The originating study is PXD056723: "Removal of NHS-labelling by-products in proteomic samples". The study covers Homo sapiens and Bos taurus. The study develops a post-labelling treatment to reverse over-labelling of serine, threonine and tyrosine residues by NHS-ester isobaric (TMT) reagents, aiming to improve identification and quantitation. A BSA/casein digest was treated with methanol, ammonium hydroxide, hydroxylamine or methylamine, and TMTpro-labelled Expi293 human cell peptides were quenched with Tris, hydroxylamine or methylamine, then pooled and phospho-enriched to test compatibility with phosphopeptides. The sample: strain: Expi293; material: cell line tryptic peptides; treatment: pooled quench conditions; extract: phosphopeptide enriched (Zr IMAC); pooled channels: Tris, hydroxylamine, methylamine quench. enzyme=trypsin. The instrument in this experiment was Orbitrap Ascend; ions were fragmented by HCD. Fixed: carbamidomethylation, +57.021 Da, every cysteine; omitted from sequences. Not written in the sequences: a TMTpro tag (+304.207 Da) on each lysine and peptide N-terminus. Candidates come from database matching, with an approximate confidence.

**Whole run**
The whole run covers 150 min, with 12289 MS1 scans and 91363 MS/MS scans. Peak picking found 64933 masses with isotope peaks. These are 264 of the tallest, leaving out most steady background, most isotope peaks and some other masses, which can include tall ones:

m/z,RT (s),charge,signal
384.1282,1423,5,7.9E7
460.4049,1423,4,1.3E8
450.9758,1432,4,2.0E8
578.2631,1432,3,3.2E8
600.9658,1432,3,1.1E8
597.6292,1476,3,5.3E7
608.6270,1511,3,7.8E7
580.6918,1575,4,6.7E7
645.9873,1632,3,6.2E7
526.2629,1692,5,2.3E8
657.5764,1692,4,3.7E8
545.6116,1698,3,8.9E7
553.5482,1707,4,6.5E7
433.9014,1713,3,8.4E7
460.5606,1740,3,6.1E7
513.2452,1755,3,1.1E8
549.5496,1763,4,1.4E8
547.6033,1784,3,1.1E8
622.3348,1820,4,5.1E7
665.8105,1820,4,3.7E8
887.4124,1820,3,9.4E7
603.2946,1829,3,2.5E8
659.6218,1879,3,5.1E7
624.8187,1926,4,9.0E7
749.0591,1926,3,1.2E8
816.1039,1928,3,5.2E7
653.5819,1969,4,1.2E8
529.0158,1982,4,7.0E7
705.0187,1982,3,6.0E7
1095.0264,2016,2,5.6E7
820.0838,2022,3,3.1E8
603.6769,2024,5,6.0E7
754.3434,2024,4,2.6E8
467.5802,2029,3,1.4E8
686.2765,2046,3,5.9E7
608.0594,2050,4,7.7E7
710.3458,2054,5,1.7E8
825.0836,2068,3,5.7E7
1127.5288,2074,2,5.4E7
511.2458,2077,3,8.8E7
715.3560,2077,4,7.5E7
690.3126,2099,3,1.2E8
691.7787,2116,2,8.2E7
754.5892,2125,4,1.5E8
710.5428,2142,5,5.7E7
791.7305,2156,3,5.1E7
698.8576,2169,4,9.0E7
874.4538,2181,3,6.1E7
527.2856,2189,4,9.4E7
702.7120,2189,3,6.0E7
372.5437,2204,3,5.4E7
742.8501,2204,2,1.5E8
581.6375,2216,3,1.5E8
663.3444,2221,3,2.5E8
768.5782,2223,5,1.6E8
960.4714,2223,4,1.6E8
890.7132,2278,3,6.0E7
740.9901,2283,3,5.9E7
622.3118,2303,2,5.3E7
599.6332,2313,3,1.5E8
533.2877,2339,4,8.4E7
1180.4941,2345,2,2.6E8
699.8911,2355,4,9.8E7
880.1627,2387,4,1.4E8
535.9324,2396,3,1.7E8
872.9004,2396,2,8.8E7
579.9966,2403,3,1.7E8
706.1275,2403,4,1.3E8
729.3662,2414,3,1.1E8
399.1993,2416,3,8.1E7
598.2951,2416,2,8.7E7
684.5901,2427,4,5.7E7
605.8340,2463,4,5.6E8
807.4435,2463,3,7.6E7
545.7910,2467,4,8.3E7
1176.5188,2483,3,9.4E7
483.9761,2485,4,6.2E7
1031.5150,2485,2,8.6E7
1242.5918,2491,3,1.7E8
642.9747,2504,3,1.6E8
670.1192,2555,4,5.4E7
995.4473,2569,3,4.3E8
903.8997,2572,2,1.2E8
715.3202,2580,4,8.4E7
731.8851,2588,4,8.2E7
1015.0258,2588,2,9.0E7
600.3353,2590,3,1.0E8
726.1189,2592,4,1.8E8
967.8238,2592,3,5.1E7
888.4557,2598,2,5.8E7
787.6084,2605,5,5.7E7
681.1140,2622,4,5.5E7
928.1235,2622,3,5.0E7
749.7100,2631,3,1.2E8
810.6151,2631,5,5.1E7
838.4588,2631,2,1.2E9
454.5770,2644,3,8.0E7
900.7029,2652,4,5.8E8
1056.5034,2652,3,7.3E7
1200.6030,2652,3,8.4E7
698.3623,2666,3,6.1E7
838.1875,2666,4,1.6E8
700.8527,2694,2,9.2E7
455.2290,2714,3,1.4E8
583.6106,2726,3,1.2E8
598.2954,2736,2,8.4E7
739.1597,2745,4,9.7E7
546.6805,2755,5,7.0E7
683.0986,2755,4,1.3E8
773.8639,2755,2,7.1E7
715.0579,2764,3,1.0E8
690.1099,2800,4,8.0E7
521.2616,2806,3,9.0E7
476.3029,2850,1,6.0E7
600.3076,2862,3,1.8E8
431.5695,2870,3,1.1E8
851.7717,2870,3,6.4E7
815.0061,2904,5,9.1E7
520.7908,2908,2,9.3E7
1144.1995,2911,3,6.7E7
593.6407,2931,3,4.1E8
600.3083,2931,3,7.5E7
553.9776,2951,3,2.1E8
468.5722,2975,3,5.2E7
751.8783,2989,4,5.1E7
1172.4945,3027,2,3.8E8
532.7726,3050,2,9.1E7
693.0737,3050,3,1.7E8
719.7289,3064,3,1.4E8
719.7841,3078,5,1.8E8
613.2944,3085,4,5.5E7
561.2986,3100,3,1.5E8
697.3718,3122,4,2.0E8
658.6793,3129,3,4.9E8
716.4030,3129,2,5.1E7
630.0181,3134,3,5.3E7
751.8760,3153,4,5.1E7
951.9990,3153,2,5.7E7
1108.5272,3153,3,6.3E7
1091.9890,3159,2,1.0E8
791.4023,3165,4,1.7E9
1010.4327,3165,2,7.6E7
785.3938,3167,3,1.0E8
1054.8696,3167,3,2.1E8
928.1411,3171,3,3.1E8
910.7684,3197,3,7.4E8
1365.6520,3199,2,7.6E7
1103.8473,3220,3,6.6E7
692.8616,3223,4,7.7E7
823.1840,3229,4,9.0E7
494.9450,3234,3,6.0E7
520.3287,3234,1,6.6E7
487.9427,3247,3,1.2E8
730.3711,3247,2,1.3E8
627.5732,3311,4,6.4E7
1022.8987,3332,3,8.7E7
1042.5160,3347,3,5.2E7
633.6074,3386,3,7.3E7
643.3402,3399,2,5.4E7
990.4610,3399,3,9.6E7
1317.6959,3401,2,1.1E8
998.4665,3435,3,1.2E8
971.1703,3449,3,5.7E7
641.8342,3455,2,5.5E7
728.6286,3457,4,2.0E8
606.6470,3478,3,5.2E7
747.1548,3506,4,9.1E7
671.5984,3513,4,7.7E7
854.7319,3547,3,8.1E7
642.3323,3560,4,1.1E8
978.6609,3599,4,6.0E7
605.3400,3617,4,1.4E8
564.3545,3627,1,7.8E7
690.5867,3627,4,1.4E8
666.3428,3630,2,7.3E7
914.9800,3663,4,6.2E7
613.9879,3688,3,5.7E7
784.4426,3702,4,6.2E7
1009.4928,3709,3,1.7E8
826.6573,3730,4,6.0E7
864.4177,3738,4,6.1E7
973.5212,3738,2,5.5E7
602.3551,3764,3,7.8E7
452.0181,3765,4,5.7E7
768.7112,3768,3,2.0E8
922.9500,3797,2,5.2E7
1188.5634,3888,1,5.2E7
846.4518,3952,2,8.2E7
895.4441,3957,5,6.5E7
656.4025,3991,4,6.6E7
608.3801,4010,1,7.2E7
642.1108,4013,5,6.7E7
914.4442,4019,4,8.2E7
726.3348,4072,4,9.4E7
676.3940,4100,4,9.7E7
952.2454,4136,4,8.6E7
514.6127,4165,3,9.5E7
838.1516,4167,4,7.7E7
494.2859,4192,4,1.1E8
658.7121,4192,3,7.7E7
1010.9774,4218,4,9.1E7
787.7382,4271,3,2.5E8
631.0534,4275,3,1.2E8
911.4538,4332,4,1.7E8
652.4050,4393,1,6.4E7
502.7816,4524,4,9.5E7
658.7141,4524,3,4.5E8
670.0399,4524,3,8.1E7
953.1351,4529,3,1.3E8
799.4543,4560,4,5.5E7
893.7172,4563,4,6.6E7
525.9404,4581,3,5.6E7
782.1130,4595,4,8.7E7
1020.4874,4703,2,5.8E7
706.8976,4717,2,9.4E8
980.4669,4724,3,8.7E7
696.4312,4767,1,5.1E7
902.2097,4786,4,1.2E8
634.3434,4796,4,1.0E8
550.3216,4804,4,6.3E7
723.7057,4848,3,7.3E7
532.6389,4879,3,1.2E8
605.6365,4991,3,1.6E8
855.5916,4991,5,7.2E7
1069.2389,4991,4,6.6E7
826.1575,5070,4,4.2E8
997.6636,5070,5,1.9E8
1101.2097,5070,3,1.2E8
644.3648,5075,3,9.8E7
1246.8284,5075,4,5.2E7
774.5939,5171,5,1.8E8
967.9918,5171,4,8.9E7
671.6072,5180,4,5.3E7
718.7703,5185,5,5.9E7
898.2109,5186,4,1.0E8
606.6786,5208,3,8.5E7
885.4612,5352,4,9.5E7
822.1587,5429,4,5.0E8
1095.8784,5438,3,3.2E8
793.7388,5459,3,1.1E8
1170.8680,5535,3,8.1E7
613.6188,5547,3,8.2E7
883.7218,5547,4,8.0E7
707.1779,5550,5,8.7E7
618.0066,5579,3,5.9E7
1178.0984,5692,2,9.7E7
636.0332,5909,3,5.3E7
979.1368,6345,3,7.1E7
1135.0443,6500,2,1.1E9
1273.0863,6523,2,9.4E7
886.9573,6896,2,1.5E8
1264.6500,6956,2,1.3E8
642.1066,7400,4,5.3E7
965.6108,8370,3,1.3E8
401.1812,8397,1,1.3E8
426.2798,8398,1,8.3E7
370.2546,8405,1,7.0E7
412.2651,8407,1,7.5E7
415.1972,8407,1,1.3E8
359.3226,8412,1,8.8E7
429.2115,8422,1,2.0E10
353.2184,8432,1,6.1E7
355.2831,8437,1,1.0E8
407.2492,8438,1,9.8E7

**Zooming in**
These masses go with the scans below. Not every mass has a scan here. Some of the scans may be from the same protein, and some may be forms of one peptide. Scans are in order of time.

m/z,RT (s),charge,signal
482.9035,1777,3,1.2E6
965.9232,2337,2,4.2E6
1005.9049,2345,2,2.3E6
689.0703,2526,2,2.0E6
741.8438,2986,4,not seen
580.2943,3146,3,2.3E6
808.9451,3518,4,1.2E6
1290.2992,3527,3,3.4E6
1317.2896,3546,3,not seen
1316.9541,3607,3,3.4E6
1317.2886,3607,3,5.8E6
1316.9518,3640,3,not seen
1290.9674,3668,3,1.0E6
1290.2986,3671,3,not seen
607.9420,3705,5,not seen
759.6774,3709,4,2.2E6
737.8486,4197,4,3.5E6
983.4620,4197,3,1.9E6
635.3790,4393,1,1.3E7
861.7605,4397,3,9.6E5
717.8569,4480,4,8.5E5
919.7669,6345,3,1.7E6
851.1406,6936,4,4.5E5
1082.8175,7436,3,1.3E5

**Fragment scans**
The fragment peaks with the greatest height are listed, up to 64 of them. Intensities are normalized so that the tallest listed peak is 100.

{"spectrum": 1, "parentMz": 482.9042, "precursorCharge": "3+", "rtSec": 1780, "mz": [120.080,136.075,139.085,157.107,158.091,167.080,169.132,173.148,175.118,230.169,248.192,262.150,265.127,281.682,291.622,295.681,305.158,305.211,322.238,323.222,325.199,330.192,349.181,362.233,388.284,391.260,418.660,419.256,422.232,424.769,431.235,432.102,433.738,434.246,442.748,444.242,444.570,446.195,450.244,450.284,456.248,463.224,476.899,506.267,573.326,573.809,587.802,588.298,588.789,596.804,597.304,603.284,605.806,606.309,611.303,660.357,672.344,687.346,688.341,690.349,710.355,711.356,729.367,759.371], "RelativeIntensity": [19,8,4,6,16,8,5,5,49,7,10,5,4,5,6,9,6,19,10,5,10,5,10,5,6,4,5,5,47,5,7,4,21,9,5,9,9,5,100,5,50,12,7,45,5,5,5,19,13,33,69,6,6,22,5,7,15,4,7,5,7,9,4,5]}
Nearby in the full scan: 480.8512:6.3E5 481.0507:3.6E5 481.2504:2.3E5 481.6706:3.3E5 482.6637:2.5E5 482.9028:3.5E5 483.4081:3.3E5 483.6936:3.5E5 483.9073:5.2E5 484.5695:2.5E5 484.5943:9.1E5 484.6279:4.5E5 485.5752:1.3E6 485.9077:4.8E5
Annotation: y1 +R (175.118); y4 +PSF (506.267); b2++ +ER (295.681); y1-H2O (157.107); y1-NH3 (158.091); y2-NH3 (305.158); y6-H3PO4 (672.344); y7-H3PO4 (759.371); b2-NH3 (573.326); b3-NH3 (660.357); b3-H2O++ (330.192); b5-H3PO4++ (422.232); b8-H3PO4++ (587.802); parent-H3PO4+++ (450.244); parent-H2O+++ (476.899); imm. F (120.080)
Top hit: ERSPS(ph)PSFR, 30%; ERS(ph)PSPSFR, 5%
From: Choline-phosphate cytidylyltransferase A (PCYT1A, P49585), if the peptide is right

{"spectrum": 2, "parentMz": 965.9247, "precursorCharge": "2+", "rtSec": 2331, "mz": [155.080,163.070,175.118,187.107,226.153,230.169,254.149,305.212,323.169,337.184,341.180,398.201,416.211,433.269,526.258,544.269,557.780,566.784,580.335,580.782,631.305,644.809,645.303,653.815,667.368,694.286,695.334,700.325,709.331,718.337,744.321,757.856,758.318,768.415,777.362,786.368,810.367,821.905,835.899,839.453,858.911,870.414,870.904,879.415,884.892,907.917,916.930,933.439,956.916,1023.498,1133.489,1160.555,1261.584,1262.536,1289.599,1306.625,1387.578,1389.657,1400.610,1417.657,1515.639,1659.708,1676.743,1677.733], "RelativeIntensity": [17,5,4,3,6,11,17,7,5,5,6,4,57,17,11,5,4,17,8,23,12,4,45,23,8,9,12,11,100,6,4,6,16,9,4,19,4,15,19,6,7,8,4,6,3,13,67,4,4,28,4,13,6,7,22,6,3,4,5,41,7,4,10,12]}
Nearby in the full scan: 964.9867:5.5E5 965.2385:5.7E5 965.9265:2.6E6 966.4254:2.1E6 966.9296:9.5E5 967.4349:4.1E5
Annotation: y2 +SG (163.070); y5 +PGV (416.211); y6 +Q (544.269); y8 +HE (810.367); b1 +Q (433.269); b2 +F (580.335); b3 +S (667.368); b4 +T (768.415); b5 +A (839.453); b9 (1387.578); b9++ (694.286); b10 +Q (1515.639); b10++ (758.318); b13++ +PGV (884.892); y5-H2O (398.201); y6-H2O (526.258); y14-H3PO4 (1400.610); b7-H3PO4 (1023.498); b8-H3PO4 (1160.555); b8-H3PO4++ (580.782); b9-H3PO4 (1289.599); b9-H3PO4++ (645.303); b10-H3PO4 (1417.657); b10-H3PO4++ (709.331); b11-H3PO4++ (757.856); b12-H3PO4++ (786.368); b13-H3PO4++ (835.899); b14-H3PO4++ (879.415); parent-H3PO4++ (916.930); parent-H2O++ (956.916); int PG (155.080); int VS (187.107); int PGV (254.149); int PGVS (341.180); tag ion (305.212)
Top hit: QFSTAS(ph)DHEQPGVSG, 99%
From: TBC1 domain family member 9B (TBC1D9B, Q66K14)

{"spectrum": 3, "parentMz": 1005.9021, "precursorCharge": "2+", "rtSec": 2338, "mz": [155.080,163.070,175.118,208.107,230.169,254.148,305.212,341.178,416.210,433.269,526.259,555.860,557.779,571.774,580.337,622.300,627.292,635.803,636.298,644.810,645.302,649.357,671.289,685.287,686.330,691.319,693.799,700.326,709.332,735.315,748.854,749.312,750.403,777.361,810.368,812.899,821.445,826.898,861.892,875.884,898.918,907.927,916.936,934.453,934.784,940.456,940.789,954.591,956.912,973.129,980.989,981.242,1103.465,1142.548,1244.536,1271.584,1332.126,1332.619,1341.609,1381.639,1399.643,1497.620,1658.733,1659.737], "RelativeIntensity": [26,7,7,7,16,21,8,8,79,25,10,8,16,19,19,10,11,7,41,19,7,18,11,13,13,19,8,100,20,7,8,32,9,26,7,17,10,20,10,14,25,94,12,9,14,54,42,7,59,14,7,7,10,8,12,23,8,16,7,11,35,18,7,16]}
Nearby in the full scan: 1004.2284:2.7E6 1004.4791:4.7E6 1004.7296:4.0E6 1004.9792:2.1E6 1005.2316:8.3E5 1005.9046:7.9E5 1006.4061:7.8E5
Compared with scan 2, this peptide measures about 79.95 Da heavier. Shared peaks include that scan's b1, b2, y2, y5 and y8.
Annotation: y2 +SG (163.070); y5 +PGV (416.210); y8 +HEQ (810.368); b1 +Q (433.269); b2 +F (580.337); y6-H2O (526.259); b3-H3PO4 (649.357); b4-H3PO4 (750.403); b5-H3PO4 (821.445); b7-H3PO4 (1103.465); b9-H3PO4++ (685.287); b10-H3PO4 (1497.620); b10-H3PO4++ (749.312); b13-H3PO4++ (875.884); parent-H3PO4++ (956.912); int PGV (254.148); int PGVS (341.178); tag ion (305.212)
Top hit: QFS(ph)TAS(ph)DHEQPGVSG, 90%; QFST(ph)AS(ph)DHEQPGVSG, 10%
From: TBC1 domain family member 9B (TBC1D9B, Q66K14)

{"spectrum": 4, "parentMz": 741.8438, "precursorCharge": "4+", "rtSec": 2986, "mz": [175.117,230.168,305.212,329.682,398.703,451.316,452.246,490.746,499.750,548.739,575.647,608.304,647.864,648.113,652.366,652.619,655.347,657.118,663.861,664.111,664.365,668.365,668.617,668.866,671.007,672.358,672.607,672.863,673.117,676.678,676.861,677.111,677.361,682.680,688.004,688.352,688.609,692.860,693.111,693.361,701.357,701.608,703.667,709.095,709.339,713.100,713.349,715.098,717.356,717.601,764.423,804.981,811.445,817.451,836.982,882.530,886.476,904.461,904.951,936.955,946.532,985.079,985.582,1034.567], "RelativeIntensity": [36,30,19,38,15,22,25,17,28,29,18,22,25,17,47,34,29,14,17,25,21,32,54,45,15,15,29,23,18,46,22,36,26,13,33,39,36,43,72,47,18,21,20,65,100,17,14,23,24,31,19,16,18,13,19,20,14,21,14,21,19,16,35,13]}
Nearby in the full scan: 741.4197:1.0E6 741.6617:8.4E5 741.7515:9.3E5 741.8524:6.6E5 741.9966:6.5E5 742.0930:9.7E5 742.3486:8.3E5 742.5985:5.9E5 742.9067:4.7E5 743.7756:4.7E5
Annotation: y1 +R (175.117); y5++ (329.682); y9++ (548.739); b1 +M(ox) (452.246); b4 +LQA (764.423); y9-H3PO4++ (499.750); b6-H3PO4 (946.532); parent-H3PO4++++ (717.356); tag ion (305.212); parent-H3PO4++++ 13C (717.601)
Top hit: M(ox)LQAIS(ph)PKQS(ph)PSSS(ph)PTRER, 45%; M(ox)LQAIS(ph)PKQS(ph)PS(ph)SSPTRER, 15%; M(ox)LQAIS(ph)PKQS(ph)PSS(ph)SPTRER, 15%
From: Choline-phosphate cytidylyltransferase A (PCYT1A, P49585), if the peptide is right

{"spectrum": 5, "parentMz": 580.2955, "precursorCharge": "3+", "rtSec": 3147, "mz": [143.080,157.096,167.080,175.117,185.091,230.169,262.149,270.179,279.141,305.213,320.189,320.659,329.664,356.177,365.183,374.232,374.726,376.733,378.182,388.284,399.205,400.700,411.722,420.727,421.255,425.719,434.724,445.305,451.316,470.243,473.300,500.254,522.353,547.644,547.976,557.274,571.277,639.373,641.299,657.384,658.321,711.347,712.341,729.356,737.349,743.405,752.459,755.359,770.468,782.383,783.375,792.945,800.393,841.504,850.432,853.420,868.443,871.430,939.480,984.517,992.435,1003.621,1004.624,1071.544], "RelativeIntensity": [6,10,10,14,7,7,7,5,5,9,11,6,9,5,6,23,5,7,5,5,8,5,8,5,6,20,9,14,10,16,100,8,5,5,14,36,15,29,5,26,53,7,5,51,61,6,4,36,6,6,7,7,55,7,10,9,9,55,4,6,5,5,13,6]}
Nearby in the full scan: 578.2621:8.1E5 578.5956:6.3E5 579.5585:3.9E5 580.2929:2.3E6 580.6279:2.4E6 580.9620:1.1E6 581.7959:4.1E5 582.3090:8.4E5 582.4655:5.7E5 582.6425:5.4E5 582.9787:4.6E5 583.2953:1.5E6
Annotation: y1 +R (175.117); y2 +S (262.149); y3 +H (399.205); y4 +T (500.254); y5 +G (557.274); y5++ (279.141); y6 +T (658.321); y6++ (329.664); y7 +A (729.356); y7++ (365.183); y8 +A (800.393); y8++ (400.700); y9 +A (871.430); y10 +I (984.517); y11 +S (1071.544); b2 +S(ph)V (571.277); b4 +PS (755.359); b5 +I (868.443); b6 +A (939.480); y6-NH3 (641.299); y6-H2O++ (320.659); y7-H2O (711.347); y7-H2O++ (356.177); y8-H2O (782.383); y8-NH3 (783.375); y9-H2O (853.420); b2-H3PO4 (473.300); b4-H3PO4 (657.384); b4-H2O (737.349); b5-H3PO4 (770.468); b5-H2O (850.432); b6-H3PO4 (841.504); int AA (143.080); int PS-CO (157.096); int PS-H2O (167.080); int PS (185.091); tag ion (305.213)
Top hit: S(ph)VPSIAAATGTHSR, 99%
From: Angiomotin-like protein 1 (AMOTL1, Q8IY63)

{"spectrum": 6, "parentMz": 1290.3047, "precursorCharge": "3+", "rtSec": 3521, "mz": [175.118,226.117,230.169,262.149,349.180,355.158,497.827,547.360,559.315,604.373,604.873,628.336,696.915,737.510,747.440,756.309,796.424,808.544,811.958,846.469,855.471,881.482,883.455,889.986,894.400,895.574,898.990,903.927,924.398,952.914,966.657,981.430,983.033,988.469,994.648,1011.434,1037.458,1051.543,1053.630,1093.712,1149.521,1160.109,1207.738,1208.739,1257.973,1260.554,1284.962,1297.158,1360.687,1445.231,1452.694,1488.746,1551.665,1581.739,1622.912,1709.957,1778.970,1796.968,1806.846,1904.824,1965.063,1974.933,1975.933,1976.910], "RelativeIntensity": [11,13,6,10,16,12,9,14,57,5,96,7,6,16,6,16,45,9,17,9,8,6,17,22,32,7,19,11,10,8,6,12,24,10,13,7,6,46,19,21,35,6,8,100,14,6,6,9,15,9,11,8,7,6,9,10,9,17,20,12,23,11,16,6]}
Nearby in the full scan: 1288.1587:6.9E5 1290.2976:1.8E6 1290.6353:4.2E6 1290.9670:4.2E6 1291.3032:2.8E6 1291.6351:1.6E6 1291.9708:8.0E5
Annotation: y1 +R (175.118); y2 +S (262.149); y3 +S (349.180); y5 +PL (559.315); y8 +PAS(ph) (894.400); y9 +S (981.430); y11 +PA (1149.521); y18 (1904.824); y18++ (952.914); b1 +K (737.510); b2 +A (808.544); b3 +S (895.574); b4 +V (994.648); b4++ (497.827); b5 +V (1093.712); b5++ (547.360); b6 +D (1208.739); b6++ (604.873); b8++ +PS (696.915); b9++ +T (747.440); b10 +E (1622.912); b10++ (811.958); b11++ +S (855.471); b12 +S (1796.968); b12++ (898.990); b14 +PA (1965.063); b14++ (983.033); b17++ +PQE (1160.109); b21++ (1360.687); y6-H3PO4 (628.336); y8-H3PO4 (796.424); y9-H3PO4 (883.455); y11-H3PO4 (1051.543); y12-NH3 (1260.554); y15-H3PO4 (1452.694); y16-H3PO4 (1581.739); y18-H3PO4 (1806.846); y18-H3PO4++ (903.927); y20-H3PO4 (1974.933); b11-H2O++ (846.469); b12-H2O (1778.970); b12-H2O++ (889.986); a4 (966.657); int PQ (226.117); int PQE (355.158); y20-H3PO4 13C (1975.933)
Top hit: KASVVDPSTESSPAPQEGSEQPASPAS(ph)PLSSR, 99%
From: TBC1 domain family member 9B (TBC1D9B, Q66K14)

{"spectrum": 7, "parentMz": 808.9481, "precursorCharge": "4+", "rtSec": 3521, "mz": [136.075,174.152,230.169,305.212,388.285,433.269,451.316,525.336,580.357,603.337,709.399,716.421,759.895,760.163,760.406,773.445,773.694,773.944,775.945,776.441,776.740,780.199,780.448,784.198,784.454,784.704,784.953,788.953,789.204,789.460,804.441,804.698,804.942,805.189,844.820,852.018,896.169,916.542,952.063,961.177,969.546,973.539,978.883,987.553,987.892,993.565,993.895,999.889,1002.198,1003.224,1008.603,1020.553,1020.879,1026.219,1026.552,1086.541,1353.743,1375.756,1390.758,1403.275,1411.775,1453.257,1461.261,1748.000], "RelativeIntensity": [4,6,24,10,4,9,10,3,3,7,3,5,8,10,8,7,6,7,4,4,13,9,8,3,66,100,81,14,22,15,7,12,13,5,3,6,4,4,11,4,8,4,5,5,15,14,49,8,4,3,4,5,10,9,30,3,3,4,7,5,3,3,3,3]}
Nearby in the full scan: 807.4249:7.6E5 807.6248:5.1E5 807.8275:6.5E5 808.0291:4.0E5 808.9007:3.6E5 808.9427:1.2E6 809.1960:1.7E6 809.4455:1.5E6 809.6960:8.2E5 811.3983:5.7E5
Annotation: y1 +K (451.316); y2 +E (580.357); y3 +E (709.399); y5+++ +KK (525.336); y6++ +E (852.018); y7++ +E (916.542); y8++ +A (952.063); y9++ +L (1008.603); y12+++ +SSQ (773.445); y14+++ +LT (844.820); b1 +Q (433.269); b3-H3PO4 (603.337); b4-H3PO4 (716.421); parent-H3PO4++++ (784.454); parent-H2O++++ (804.441); tag ion (305.212); parent-H3PO4++++ 13C (784.704); parent-H3PO4++++ 13C2 (784.953); parent-H2O++++ 13C (804.698); parent-H2O++++ 13C2 (804.942); parent-H2O++++ 13C3 (805.189)
Top hit: QTS(ph)LTSSQLAEEKKEEK, 50%; QT(ph)SLTSSQLAEEKKEEK, 25%; QTSLTS(ph)SQLAEEKKEEK, 10%; QTSLTSS(ph)QLAEEKKEEK, 5%
From: Angiomotin-like protein 1 (AMOTL1, Q8IY63)

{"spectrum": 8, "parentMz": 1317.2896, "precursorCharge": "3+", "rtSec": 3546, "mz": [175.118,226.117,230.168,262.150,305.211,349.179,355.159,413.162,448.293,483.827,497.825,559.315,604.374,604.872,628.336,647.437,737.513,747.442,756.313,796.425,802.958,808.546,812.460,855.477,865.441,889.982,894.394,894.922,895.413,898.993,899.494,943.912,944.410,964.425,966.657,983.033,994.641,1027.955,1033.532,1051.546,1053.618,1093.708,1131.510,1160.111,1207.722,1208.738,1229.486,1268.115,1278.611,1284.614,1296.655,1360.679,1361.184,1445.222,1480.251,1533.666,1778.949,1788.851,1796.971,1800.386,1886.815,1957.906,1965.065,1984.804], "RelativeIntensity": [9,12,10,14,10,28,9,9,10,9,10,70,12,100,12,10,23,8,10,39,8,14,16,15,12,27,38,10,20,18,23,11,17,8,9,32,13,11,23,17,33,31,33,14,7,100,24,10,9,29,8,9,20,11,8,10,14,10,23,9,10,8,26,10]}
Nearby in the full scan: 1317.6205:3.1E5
Annotation: y1 +R (175.118); y2 +S (262.150); y3 +S (349.179); y5 +PL (559.315); y8 +PAS(ph) (894.394); y11 +PAS(ph) (1229.486); y18 (1984.804); b1 +K (737.513); b2 +A (808.546); b3++ +S (448.293); b4 +V (994.641); b4++ (497.825); b5 +V (1093.708); b6 +D (1208.738); b6++ (604.872); b9++ +PST (747.442); b11++ +ES (855.477); b12 +S (1796.971); b12++ (898.993); b14 +PA (1965.065); b14++ (983.033); b17++ +PQE (1160.111); b20++ +GSE (1296.655); b21++ +Q (1360.679); y6-H3PO4 (628.336); y8-H3PO4 (796.425); y11-H3PO4 (1131.510); y18-H3PO4 (1886.815); y18-H3PO4++ (943.912); y20-H3PO4++ (1027.955); b10-H2O++ (802.958); b12-H2O (1778.949); b12-H2O++ (889.982); a4 (966.657); int PQ (226.117); int PQE (355.159); tag ion (305.211); b12++ 13C (899.494); y18-H3PO4++ 13C (944.410); b21++ 13C (1361.184)
Top hit: KASVVDPSTESSPAPQEGSEQPAS(ph)PAS(ph)PLSSR as its M+1 isotope, 98%
From: TBC1 domain family member 9B (TBC1D9B, Q66K14)

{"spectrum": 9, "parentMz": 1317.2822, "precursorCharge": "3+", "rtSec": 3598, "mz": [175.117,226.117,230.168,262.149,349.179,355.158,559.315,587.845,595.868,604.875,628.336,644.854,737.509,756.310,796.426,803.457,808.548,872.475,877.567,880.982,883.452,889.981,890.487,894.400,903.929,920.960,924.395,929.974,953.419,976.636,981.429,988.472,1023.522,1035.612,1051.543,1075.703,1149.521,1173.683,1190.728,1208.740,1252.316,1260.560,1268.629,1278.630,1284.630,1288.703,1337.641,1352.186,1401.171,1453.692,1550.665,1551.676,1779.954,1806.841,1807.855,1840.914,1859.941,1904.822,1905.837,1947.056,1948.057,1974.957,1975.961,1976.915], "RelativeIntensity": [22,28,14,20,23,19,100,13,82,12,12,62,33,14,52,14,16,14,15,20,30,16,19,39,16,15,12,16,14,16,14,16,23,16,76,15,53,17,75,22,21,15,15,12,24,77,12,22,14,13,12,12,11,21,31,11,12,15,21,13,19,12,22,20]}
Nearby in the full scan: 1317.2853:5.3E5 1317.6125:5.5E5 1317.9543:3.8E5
Annotation: y1 +R (175.117); y2 +S (262.149); y3 +S (349.179); y5 +PL (559.315); y8 +PAS(ph) (894.400); y9 +S (981.429); y11 +PA (1149.521); y15 (1550.665); y18 +PQE (1904.822); b1 +K (737.509); b2 +A (808.548); b5 +S(ph)VV (1173.683); b6 +D (1288.703); b6++ (644.854); y6-H3PO4 (628.336); y8-H3PO4 (796.426); y9-H3PO4 (883.452); y11-H3PO4 (1051.543); y12-NH3 (1260.560); y18-H3PO4 (1806.841); y18-H3PO4++ (903.929); b3-H3PO4 (877.567); b4-H3PO4 (976.636); b5-H3PO4 (1075.703); b6-H3PO4 (1190.728); b6-H3PO4++ (595.868); b12-H3PO4++ (889.981); b12-H2O++ (929.974); b14-H3PO4 (1947.056); int PQ (226.117); int PQE (355.158); b12-H3PO4++ 13C (890.487); y15 13C (1551.676); y18-H3PO4 13C (1807.855); y18 13C (1905.837); b14-H3PO4 13C (1948.057)
Top hit: KAS(ph)VVDPSTESSPAPQEGSEQPASPAS(ph)PLSSR as its M+1 isotope, 95%
From: TBC1 domain family member 9B (TBC1D9B, Q66K14)

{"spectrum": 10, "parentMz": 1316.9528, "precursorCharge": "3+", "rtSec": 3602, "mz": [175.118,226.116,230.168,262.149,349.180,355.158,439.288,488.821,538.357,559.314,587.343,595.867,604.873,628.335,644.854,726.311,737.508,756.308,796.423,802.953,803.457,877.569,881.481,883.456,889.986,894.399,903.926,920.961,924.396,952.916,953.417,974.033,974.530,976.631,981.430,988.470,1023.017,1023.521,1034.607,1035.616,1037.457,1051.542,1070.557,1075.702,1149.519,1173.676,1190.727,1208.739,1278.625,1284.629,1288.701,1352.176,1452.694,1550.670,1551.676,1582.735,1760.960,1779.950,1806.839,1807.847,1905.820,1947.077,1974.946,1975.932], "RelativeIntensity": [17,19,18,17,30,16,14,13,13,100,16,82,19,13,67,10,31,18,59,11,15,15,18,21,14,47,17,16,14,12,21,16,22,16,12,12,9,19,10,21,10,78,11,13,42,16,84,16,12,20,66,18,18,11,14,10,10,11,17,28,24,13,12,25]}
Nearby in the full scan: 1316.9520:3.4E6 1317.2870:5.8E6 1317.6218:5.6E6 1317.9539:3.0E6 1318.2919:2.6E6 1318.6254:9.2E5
Relative to scan 6, the neutral mass is about 79.94 Da heavier. Shared peaks include that scan's y1, y2, y3, y5, y8, y9, y11 and y18++. Moved by the same mass, divided by the ion's charge: that scan's b5 to 1173.676, b5++ to 587.343, b6 to 1288.701, b6++ to 644.854, b14++ to 1023.017.
Annotation: y1 +R (175.118); y2 +S (262.149); y3 +S (349.180); y5 +PL (559.314); y6 +S(ph) (726.311); y8 +PA (894.399); y9 +S (981.430); y11 +PA (1149.519); y15 (1550.670); y18++ +PQE (952.916); b1 +K (737.508); b5 (1173.676); b5++ (587.343); b6 +D (1288.701); b6++ (644.854); b14++ (1023.017); y6-H3PO4 (628.335); y8-H3PO4 (796.423); y9-H3PO4 (883.456); y11-H3PO4 (1051.542); y15-H3PO4 (1452.694); y18-H3PO4 (1806.839); y18-H3PO4++ (903.926); y20-H3PO4 (1974.946); b3-H3PO4 (877.569); b3-H3PO4++ (439.288); b4-H3PO4 (976.631); b4-H3PO4++ (488.821); b5-H3PO4 (1075.702); b5-H3PO4++ (538.357); b6-H3PO4 (1190.727); b6-H3PO4++ (595.867); b10-H3PO4++ (802.953); b12-H3PO4++ (889.986); b14-H3PO4++ (974.033); int PQ (226.116); int PQE (355.158); b10-H3PO4++ 13C (803.457); y18++ 13C (953.417); b14-H3PO4++ 13C (974.530); b14++ 13C (1023.521); y15 13C (1551.676); y18-H3PO4 13C (1807.847); y20-H3PO4 13C (1975.932)
Top hit: KAS(ph)VVDPSTESSPAPQEGSEQPASPAS(ph)PLSSR, 99%
From: TBC1 domain family member 9B (TBC1D9B, Q66K14)

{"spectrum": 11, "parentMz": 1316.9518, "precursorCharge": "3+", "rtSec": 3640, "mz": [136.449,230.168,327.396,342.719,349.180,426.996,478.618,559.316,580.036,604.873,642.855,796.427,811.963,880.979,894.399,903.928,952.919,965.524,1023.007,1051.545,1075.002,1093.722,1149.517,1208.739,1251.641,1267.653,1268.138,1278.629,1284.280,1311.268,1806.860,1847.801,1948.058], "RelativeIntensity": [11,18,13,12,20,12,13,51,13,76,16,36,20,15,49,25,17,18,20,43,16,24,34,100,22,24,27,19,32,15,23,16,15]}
Same precursor as scan 10. A modification may sit on another residue here, which would move the fragments between the two sites. Shared peaks include that scan's b14++, y3, y5, y8, y11 and y18++.
Annotation: y3 +SSR (349.180); y5 +PL (559.316); y8 +PAS(ph) (894.399); y11 +PAS (1149.517); y18++ (952.919); b5 (1093.722); b6 +D (1208.739); b6++ (604.873); b10++ (811.963); b14++ (1023.007); y8-H3PO4 (796.427); y11-H3PO4 (1051.545); y18-H3PO4 (1806.860); y18-H3PO4++ (903.928); parent-H3PO4+++ (1284.280); parent-NH3+++ (1311.268)
Top hit: KASVVDPSTESS(ph)PAPQEGSEQPASPAS(ph)PLSSR, 65%; KASVVDPSTES(ph)SPAPQEGSEQPASPAS(ph)PLSSR, 15%; KASVVDPS(ph)TESSPAPQEGSEQPASPAS(ph)PLSSR, 5%
From: TBC1 domain family member 9B (TBC1D9B, Q66K14)

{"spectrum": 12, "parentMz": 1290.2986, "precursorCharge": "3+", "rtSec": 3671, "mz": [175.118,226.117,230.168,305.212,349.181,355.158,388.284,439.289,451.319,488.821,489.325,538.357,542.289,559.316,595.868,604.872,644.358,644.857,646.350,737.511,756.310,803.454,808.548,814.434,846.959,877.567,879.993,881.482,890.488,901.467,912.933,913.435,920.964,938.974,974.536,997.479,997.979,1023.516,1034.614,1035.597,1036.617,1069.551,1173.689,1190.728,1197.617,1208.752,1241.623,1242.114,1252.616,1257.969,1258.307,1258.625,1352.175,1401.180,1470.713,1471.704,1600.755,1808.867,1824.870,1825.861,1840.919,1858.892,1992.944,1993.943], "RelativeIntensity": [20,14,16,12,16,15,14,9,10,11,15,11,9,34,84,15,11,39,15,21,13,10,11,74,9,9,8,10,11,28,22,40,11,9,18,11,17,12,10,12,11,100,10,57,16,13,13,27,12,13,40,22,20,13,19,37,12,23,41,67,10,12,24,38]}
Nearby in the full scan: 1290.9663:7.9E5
Same precursor as scan 6, but 3 min later. A modification may sit on another residue here, which would move the fragments between the two sites. Shared peaks include scan 6's b1, b2, y1, y3 and y5.
Annotation: y1 +R (175.118); y3 +SS (349.181); y5 +PL (559.316); y6 +S (646.350); y8 +PA (814.434); y9 +S (901.467); y11 +PA (1069.551); y12 +Q (1197.617); y15 +GSE (1470.713); y18 +PQE (1824.870); y18++ (912.933); y20 +PA (1992.944); b1 +K (737.511); b2 +A (808.548); b5 +S(ph)VV (1173.689); b6++ +D (644.857); b12++ (938.974); y5-NH3 (542.289); b3-H3PO4 (877.567); b3-H3PO4++ (439.289); b4-H3PO4++ (488.821); b5-H3PO4++ (538.357); b6-H3PO4 (1190.728); b6-H3PO4++ (595.868); int PQ (226.117); int PQE (355.158); tag ion (305.212); y18++ 13C (913.435); y18 13C (1825.861); y20 13C (1993.943)
Top hit: KAS(ph)VVDPSTESSPAPQEGSEQPASPASPLSSR, 99%
From: TBC1 domain family member 9B (TBC1D9B, Q66K14)

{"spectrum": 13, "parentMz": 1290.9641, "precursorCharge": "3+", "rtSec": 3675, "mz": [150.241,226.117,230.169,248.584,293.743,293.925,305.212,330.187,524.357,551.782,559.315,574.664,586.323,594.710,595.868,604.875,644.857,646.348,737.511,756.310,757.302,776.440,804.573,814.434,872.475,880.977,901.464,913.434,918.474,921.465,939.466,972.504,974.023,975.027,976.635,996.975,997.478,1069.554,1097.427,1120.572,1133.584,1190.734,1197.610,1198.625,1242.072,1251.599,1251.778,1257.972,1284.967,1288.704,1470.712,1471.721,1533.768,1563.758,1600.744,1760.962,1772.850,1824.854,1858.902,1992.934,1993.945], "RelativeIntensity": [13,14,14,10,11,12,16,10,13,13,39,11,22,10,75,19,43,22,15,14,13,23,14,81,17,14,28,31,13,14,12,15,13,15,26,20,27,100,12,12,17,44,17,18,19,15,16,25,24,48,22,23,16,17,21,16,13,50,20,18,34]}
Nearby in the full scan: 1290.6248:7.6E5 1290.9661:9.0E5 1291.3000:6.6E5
Annotation: y5 (559.315); y6 +S (646.348); y8 +PA (814.434); y9 +S (901.464); y10 +A (972.504); y11 +P (1069.554); y12 +Q (1197.610); y15 +GSE (1470.712); y18 +PQE (1824.854); y20 +PA (1992.934); y20++ (996.975); b1 +K (737.511); b6 (1288.704); b6++ (644.857); b4-H3PO4 (976.635); b6-H3PO4 (1190.734); b6-H3PO4++ (595.868); b14-H3PO4++ (974.023); int PQ (226.117); tag ion (305.212); y20++ 13C (997.478); y15 13C (1471.721); y20 13C (1993.945)
Top hit: KAS(ph)VVDPSTESSPAPQEGSEQPASPASPLSSR as its M+2 isotope, 90%
From: TBC1 domain family member 9B (TBC1D9B, Q66K14)

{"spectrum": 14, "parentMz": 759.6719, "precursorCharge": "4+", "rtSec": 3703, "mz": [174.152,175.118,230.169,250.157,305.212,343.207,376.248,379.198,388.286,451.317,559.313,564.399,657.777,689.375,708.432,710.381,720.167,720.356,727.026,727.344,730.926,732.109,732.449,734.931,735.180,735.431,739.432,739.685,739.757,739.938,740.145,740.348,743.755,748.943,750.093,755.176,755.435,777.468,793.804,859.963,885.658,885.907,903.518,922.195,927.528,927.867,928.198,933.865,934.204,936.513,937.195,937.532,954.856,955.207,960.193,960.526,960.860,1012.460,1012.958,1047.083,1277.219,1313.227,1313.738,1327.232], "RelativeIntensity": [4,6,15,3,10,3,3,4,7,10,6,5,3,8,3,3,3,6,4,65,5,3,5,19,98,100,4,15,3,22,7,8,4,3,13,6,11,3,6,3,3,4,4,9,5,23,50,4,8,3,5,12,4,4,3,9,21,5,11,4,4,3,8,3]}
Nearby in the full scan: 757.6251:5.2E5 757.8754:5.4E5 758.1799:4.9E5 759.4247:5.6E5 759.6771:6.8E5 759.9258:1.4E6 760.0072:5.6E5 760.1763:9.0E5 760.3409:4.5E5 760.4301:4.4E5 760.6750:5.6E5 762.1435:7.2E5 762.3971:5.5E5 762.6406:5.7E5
Annotation: y1 +K (451.317); y2 +L (564.399); y8++ (777.468); y10+++ +HK (708.432); y11+++ +A (732.109); y13+++ +GQ (793.804); b1 +A (376.248); b3-H3PO4 (559.313); parent-H3PO4++++ (735.180); parent-H2O++++ (755.176); tag ion (305.212); y11+++ 13C (732.449); parent-H3PO4++++ 13C (735.431)
Top hit: ANS(ph)GQAHKDEALKELK, 90%
From: Angiomotin-like protein 1 (AMOTL1, Q8IY63)

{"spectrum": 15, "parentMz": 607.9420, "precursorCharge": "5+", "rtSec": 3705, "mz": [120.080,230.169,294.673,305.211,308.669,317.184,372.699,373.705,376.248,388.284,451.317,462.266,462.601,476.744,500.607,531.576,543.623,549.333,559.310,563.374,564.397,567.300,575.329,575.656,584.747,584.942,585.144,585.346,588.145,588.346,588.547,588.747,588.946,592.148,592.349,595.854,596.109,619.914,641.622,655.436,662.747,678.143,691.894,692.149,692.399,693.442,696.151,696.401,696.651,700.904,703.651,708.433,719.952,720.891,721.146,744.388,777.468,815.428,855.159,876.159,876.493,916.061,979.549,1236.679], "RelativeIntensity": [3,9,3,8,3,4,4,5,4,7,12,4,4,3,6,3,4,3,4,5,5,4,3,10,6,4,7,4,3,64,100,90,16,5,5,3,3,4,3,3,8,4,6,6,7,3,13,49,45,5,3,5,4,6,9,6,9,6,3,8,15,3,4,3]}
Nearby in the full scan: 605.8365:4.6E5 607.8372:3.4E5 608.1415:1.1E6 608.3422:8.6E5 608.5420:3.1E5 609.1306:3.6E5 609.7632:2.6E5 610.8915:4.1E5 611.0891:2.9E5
The same neutral mass as scan 14, at another charge and at about the same time. The peaks in common include scan 14's b1, y1, y2, y8++ and y10+++.
Annotation: y1 +K (451.317); y2 +L (564.397); y3 +E (693.442); y4++ +K (563.374); y5++ +L (619.914); y6++ +A (655.436); y7++ +E (719.952); y8++ +D (777.468); y9+++ +K (662.747); y10+++ +H (708.433); b1 +A (376.248); b3-H3PO4 (559.310); b5-H3PO4 (744.388); b6-H3PO4 (815.428); b7-H3PO4++ (476.744); parent-H3PO4^5 (588.346); tag ion (305.211); parent-H3PO4^5 13C (588.547); parent-H3PO4^5 13C2 (588.747); parent-H3PO4^5 13C3 (588.946)
Top hit: ANS(ph)GQAHKDEALKELK, 99%
From: Angiomotin-like protein 1 (AMOTL1, Q8IY63)

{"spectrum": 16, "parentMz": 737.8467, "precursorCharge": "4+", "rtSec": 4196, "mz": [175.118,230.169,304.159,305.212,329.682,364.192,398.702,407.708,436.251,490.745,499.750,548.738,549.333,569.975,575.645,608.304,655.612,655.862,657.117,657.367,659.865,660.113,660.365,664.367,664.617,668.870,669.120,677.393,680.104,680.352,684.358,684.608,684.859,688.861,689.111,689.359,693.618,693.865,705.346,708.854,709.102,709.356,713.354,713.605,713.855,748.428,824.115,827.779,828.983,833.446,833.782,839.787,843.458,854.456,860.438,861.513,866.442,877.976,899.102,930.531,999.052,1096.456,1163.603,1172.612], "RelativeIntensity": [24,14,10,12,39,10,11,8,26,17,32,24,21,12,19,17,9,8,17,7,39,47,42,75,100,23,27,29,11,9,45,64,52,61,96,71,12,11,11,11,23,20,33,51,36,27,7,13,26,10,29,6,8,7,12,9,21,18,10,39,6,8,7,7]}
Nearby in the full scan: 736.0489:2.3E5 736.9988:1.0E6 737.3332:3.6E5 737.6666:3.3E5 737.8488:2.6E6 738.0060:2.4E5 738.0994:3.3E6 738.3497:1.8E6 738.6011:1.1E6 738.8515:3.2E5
Annotation: y1 +R (175.118); y2 +E (304.159); y5++ +PTR (329.682); y9++ (548.738); b1 +M (436.251); b2 +L (549.333); b3 +Q (677.393); b4 +A (748.428); b5 +I (861.513); b9++ (843.458); y6-H3PO4++ (364.192); y7-H3PO4++ (407.708); y9-H3PO4++ (499.750); b3-NH3 (660.365); b6-H3PO4 (930.531); b10-H3PO4++ (877.976); parent-H3PO4++++ (713.354); tag ion (305.212); parent-H3PO4++++ 13C (713.605); parent-H3PO4++++ 13C2 (713.855)
Top hit: MLQAIS(ph)PKQS(ph)PSSS(ph)PTRER, 85%; MLQAIS(ph)PKQS(ph)PSS(ph)SPTRER, 10%
From: Choline-phosphate cytidylyltransferase A (PCYT1A, P49585)

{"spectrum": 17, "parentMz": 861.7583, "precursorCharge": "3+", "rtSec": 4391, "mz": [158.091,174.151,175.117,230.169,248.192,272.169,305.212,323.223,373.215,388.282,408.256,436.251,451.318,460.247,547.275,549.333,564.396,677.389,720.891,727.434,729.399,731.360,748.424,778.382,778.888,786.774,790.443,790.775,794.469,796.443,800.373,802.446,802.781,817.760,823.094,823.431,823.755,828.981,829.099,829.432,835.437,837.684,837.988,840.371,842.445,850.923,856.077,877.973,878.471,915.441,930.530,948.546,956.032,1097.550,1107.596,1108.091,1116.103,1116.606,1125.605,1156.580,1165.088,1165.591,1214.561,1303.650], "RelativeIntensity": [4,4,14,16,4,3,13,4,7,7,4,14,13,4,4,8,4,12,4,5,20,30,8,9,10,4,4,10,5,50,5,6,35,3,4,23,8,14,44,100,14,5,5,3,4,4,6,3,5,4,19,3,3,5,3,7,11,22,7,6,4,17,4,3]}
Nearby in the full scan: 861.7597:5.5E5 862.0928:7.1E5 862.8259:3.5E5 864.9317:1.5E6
Compared with scan 16, this peptide measures about 365.10 Da lighter. Shared peaks include that scan's b1, b2, b3, b4 and y1.
Annotation: y1 +R (175.117); y3 +PT (373.215); y4 +S (460.247); y5 +S (547.275); y7 +PS (731.360); y11++ (778.382); b1 +M (436.251); b2 +L (549.333); b3 +Q (677.389); b4 +A (748.424); y1-NH3 (158.091); y8-H3PO4 (800.373); y11-H3PO4++ (729.399); b6-H3PO4 (930.530); b9-H3PO4++ (794.469); b10-H3PO4++ (877.973); a1 (408.256); parent-H3PO4+++ (829.099); parent-NH3+++ (856.077); tag ion (305.212); y11++ 13C (778.888); parent-H3PO4+++ 13C (829.432); b10-H3PO4++ 13C (878.471)
Top hit: MLQAIS(ph)PKQS(ph)PSSSPTR, 98%
From: Choline-phosphate cytidylyltransferase A (PCYT1A, P49585)

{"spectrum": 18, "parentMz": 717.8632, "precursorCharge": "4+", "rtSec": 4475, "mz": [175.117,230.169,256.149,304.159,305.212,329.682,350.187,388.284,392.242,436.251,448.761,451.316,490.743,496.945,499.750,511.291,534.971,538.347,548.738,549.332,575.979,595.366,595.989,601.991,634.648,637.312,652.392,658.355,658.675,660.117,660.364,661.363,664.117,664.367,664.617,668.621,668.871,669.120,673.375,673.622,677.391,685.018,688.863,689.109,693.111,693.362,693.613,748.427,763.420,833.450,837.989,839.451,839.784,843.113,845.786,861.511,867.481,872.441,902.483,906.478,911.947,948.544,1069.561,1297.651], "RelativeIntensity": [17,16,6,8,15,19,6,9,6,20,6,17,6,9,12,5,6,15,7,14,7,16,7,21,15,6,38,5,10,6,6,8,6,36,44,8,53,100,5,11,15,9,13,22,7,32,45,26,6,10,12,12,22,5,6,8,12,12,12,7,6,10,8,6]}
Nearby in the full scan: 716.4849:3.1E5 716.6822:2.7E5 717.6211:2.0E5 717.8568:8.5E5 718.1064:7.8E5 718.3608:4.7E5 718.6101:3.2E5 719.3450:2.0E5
Compared with scan 16, the neutral mass is about 79.93 Da lighter. Shared peaks include scan 16's b2, b3, b4, b5, y1, y2, y5++ and y9++.
Annotation: y1 +R (175.117); y2 +E (304.159); y5 +PTR (658.355); y5++ (329.682); y9++ (548.738); b1 +M (436.251); b2 +L (549.332); b3 +Q (677.391); b4 +A (748.427); b5 +I (861.511); b6 +S (948.544); y9-H3PO4++ (499.750); y13-H3PO4++ (911.947); b3-NH3 (660.364); b10-H3PO4++ (837.989); parent-H3PO4++++ (693.362); tag ion (305.212); parent-H3PO4++++ 13C (693.613)
Top hit: MLQAISPKQS(ph)PSSS(ph)PTRER, 60%; MLQAISPKQS(ph)PS(ph)SSPTRER, 20%; MLQAISPKQS(ph)PSS(ph)SPTRER, 15%
From: Choline-phosphate cytidylyltransferase A (PCYT1A, P49585)

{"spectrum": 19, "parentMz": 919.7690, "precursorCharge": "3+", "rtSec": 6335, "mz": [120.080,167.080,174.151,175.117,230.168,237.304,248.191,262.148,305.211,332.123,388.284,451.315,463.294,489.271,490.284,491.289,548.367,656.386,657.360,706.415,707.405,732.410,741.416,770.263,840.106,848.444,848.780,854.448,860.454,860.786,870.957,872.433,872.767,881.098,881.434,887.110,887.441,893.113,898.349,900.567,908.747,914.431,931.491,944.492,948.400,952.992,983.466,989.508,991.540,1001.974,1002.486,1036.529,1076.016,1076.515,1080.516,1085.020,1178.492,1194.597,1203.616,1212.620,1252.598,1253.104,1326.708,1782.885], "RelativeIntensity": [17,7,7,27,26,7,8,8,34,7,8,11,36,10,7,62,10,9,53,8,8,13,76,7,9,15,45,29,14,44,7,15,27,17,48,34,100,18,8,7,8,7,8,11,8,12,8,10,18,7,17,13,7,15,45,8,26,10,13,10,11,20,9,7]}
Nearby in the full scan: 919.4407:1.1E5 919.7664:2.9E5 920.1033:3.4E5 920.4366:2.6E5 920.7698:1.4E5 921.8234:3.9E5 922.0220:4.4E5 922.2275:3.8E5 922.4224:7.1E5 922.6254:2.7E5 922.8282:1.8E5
Annotation: y1 +R (175.117); y2 +S (262.148); y4 +NL (489.271); y6 +PA (657.360); y10 (1178.492); b1 +W (491.289); b6++ (656.386); y9-H3PO4 (983.466); y10-H3PO4 (1080.516); y17-H3PO4++ (1085.020); b8-H3PO4++ (741.416); b12-H3PO4++ (1001.974); a1 (463.294); parent-H3PO4+++ (887.110); imm. F (120.080); tag ion (305.211); parent-H3PO4+++ 13C (887.441)
Top hit: WPFSGKTS(ph)PPCS(ph)PANLSR, 85%
From: Choline-phosphate cytidylyltransferase A (PCYT1A, P49585)

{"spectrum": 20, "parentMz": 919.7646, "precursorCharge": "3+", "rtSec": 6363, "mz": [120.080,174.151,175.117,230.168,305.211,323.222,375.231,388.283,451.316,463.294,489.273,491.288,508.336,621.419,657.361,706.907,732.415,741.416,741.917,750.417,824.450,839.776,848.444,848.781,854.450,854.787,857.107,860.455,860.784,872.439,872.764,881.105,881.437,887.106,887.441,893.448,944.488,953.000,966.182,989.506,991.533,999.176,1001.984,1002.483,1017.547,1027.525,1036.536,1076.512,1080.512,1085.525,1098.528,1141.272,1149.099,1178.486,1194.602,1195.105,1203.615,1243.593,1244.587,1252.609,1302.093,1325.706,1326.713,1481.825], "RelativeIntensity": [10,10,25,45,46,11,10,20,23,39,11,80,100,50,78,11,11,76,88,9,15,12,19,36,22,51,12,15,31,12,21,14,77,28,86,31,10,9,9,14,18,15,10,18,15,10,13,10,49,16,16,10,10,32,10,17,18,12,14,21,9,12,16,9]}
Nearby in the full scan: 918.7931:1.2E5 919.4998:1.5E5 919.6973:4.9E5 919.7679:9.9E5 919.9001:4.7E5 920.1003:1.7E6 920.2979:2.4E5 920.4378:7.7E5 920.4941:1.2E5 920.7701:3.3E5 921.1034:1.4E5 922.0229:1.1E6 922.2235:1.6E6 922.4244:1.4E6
The same precursor as scan 19 and at about the same time. Shared peaks include that scan's b1, y1, y4, y6 and y10.
Annotation: y1 +R (175.117); y3 +LS (375.231); y4 +N (489.273); y6 +PA (657.361); y10 (1178.486); b1 +W (491.288); b7++ (706.907); y10-H3PO4 (1080.512); b8-H3PO4 (1481.825); b8-H3PO4++ (741.416); b12-H3PO4++ (1001.984); a1 (463.294); parent-H3PO4+++ (887.106); imm. F (120.080); tag ion (305.211); b8-H3PO4++ 13C (741.917); parent-H3PO4+++ 13C (887.441); b12-H3PO4++ 13C (1002.483)
Top hit: WPFSGKTS(ph)PPCS(ph)PANLSR, 80%; WPFS(ph)GKTSPPCS(ph)PANLSR, 5%
From: Choline-phosphate cytidylyltransferase A (PCYT1A, P49585)

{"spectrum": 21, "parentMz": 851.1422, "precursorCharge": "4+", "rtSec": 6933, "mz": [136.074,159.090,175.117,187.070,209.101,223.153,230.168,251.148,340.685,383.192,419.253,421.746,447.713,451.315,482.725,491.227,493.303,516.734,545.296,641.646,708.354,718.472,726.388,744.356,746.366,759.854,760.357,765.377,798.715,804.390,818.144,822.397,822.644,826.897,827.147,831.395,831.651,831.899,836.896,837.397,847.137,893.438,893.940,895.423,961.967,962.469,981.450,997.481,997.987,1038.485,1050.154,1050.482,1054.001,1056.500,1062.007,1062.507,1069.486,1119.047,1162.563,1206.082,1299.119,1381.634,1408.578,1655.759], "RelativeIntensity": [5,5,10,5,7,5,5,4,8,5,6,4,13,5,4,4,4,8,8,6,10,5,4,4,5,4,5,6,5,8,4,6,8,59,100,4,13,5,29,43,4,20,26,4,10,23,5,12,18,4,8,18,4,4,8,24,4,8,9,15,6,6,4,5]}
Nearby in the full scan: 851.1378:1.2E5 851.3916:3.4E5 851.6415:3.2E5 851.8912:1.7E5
Annotation: y1 +R (175.117); y7++ (421.746); y13++ (836.896); y14++ +I (893.438); y15++ +H (961.967); y15+++ (641.646); y16++ +A (997.481); y17++ +E (1062.007); b1 +N (419.253); b10 (1408.578); y6-NH3 (726.388); y13-NH3 (1655.759); b3-H3PO4 (545.296); b4-H3PO4 (708.354); b5-H3PO4 (765.377); b7-H3PO4 (981.450); b11-H3PO4 (1381.634); b12-H3PO4++ (759.854); imm. Y (136.074); imm. W (159.090); b12-H3PO4++ 13C (760.357); y13++ 13C (837.397); y14++ 13C (893.940); y16++ 13C (997.987)
Top hit: NGS(ph)YGESSLEAHIWQEEEEVVQANRR, 90%
From: Angiomotin-like protein 1 (AMOTL1, Q8IY63)

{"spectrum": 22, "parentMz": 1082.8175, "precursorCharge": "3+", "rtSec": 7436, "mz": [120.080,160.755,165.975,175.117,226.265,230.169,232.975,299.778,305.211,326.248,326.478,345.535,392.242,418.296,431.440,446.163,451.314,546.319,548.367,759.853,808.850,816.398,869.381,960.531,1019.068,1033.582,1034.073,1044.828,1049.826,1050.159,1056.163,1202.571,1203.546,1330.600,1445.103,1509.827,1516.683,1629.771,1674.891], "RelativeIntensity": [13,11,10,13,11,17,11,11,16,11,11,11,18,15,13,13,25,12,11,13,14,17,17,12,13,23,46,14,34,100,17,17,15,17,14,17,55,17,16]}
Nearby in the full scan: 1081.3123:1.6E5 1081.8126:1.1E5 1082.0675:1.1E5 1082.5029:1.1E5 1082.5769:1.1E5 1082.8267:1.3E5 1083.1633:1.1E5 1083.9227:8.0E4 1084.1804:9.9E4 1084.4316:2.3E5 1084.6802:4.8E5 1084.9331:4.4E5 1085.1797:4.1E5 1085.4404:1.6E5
Annotation: y1 +R (175.117); y10 (1202.571); y11 +Q (1330.600); y12 +W (1516.683); y13 +I (1629.771); b12++ (808.850); b12-H3PO4++ (759.853); b13-H3PO4++ (816.398); parent-H3PO4+++ (1049.826); tag ion (305.211); parent-H3PO4+++ 13C (1050.159)
Top hit: NGS(ph)YGESSLEAHIWQEEEEVVQANR as its M+1 isotope, 25%; NGSYGES(ph)SLEAHIWQEEEEVVQANR as its M+1 isotope, 20%; NGSYGESS(ph)LEAHIWQEEEEVVQANR as its M+1 isotope, 10%
From: Angiomotin-like protein 1 (AMOTL1, Q8IY63), if the peptide is right

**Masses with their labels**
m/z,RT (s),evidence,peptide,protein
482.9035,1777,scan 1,ERSPS(ph)PSFR (only a guess),"PCYT1A, if the peptide is right"
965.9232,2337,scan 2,QFSTAS(ph)DHEQPGVSG,TBC1D9B
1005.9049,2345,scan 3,QFS(ph)TAS(ph)DHEQPGVSG (site uncertain),TBC1D9B
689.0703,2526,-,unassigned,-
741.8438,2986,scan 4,M(ox)LQAIS(ph)PKQS(ph)PSSS(ph)PTRER (only a guess),"PCYT1A, if the peptide is right"
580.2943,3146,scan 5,S(ph)VPSIAAATGTHSR,AMOTL1
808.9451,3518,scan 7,QTS(ph)LTSSQLAEEKKEEK (site uncertain),AMOTL1
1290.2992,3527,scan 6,KASVVDPSTESSPAPQEGSEQPASPAS(ph)PLSSR,TBC1D9B
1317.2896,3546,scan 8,KASVVDPSTESSPAPQEGSEQPAS(ph)PAS(ph)PLSSR as its M+1 isotope,TBC1D9B
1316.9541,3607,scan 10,KAS(ph)VVDPSTESSPAPQEGSEQPASPAS(ph)PLSSR,TBC1D9B
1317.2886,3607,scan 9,KAS(ph)VVDPSTESSPAPQEGSEQPASPAS(ph)PLSSR as its M+1 isotope,TBC1D9B
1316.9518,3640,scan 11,KASVVDPSTESS(ph)PAPQEGSEQPASPAS(ph)PLSSR (site uncertain),TBC1D9B
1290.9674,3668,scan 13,KAS(ph)VVDPSTESSPAPQEGSEQPASPASPLSSR as its M+2 isotope,TBC1D9B
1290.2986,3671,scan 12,KAS(ph)VVDPSTESSPAPQEGSEQPASPASPLSSR,TBC1D9B
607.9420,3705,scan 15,ANS(ph)GQAHKDEALKELK,AMOTL1
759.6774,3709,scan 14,ANS(ph)GQAHKDEALKELK,AMOTL1
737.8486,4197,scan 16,MLQAIS(ph)PKQS(ph)PSSS(ph)PTRER (site uncertain),PCYT1A
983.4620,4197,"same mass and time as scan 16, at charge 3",MLQAIS(ph)PKQS(ph)PSSS(ph)PTRER (site uncertain),PCYT1A
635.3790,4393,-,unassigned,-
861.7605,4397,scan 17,MLQAIS(ph)PKQS(ph)PSSSPTR,PCYT1A
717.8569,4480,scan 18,MLQAISPKQS(ph)PSSS(ph)PTRER (site uncertain),PCYT1A
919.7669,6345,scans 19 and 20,WPFSGKTS(ph)PPCS(ph)PANLSR,PCYT1A
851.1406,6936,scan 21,NGS(ph)YGESSLEAHIWQEEEEVVQANRR,AMOTL1
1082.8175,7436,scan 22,NGS(ph)YGESSLEAHIWQEEEEVVQANR as its M+1 isotope (only a guess),"AMOTL1, if the peptide is right"

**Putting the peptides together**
- Scans 2, 3, 6, 8, 9, 10, 11, 12 and 13: 2 peptides of TBC1 domain family member 9B (TBC1D9B, Q66K14). These scans cover residues 409-440 and 1236-1250 of its 1250 residues.
- Scans 5, 7, 14, 15 and 21: 4 peptides of Angiomotin-like protein 1 (AMOTL1, Q8IY63). These scans cover residues 239-254, 722-747 and 793-823 of its 956 residues. Scan 22 may belong here too.
- Scans 16, 17, 18, 19 and 20: 3 peptides of Choline-phosphate cytidylyltransferase A (PCYT1A, P49585). These scans cover residues 310-328 and 336-353 of its 367 residues. Scans 1 and 4 may belong here too.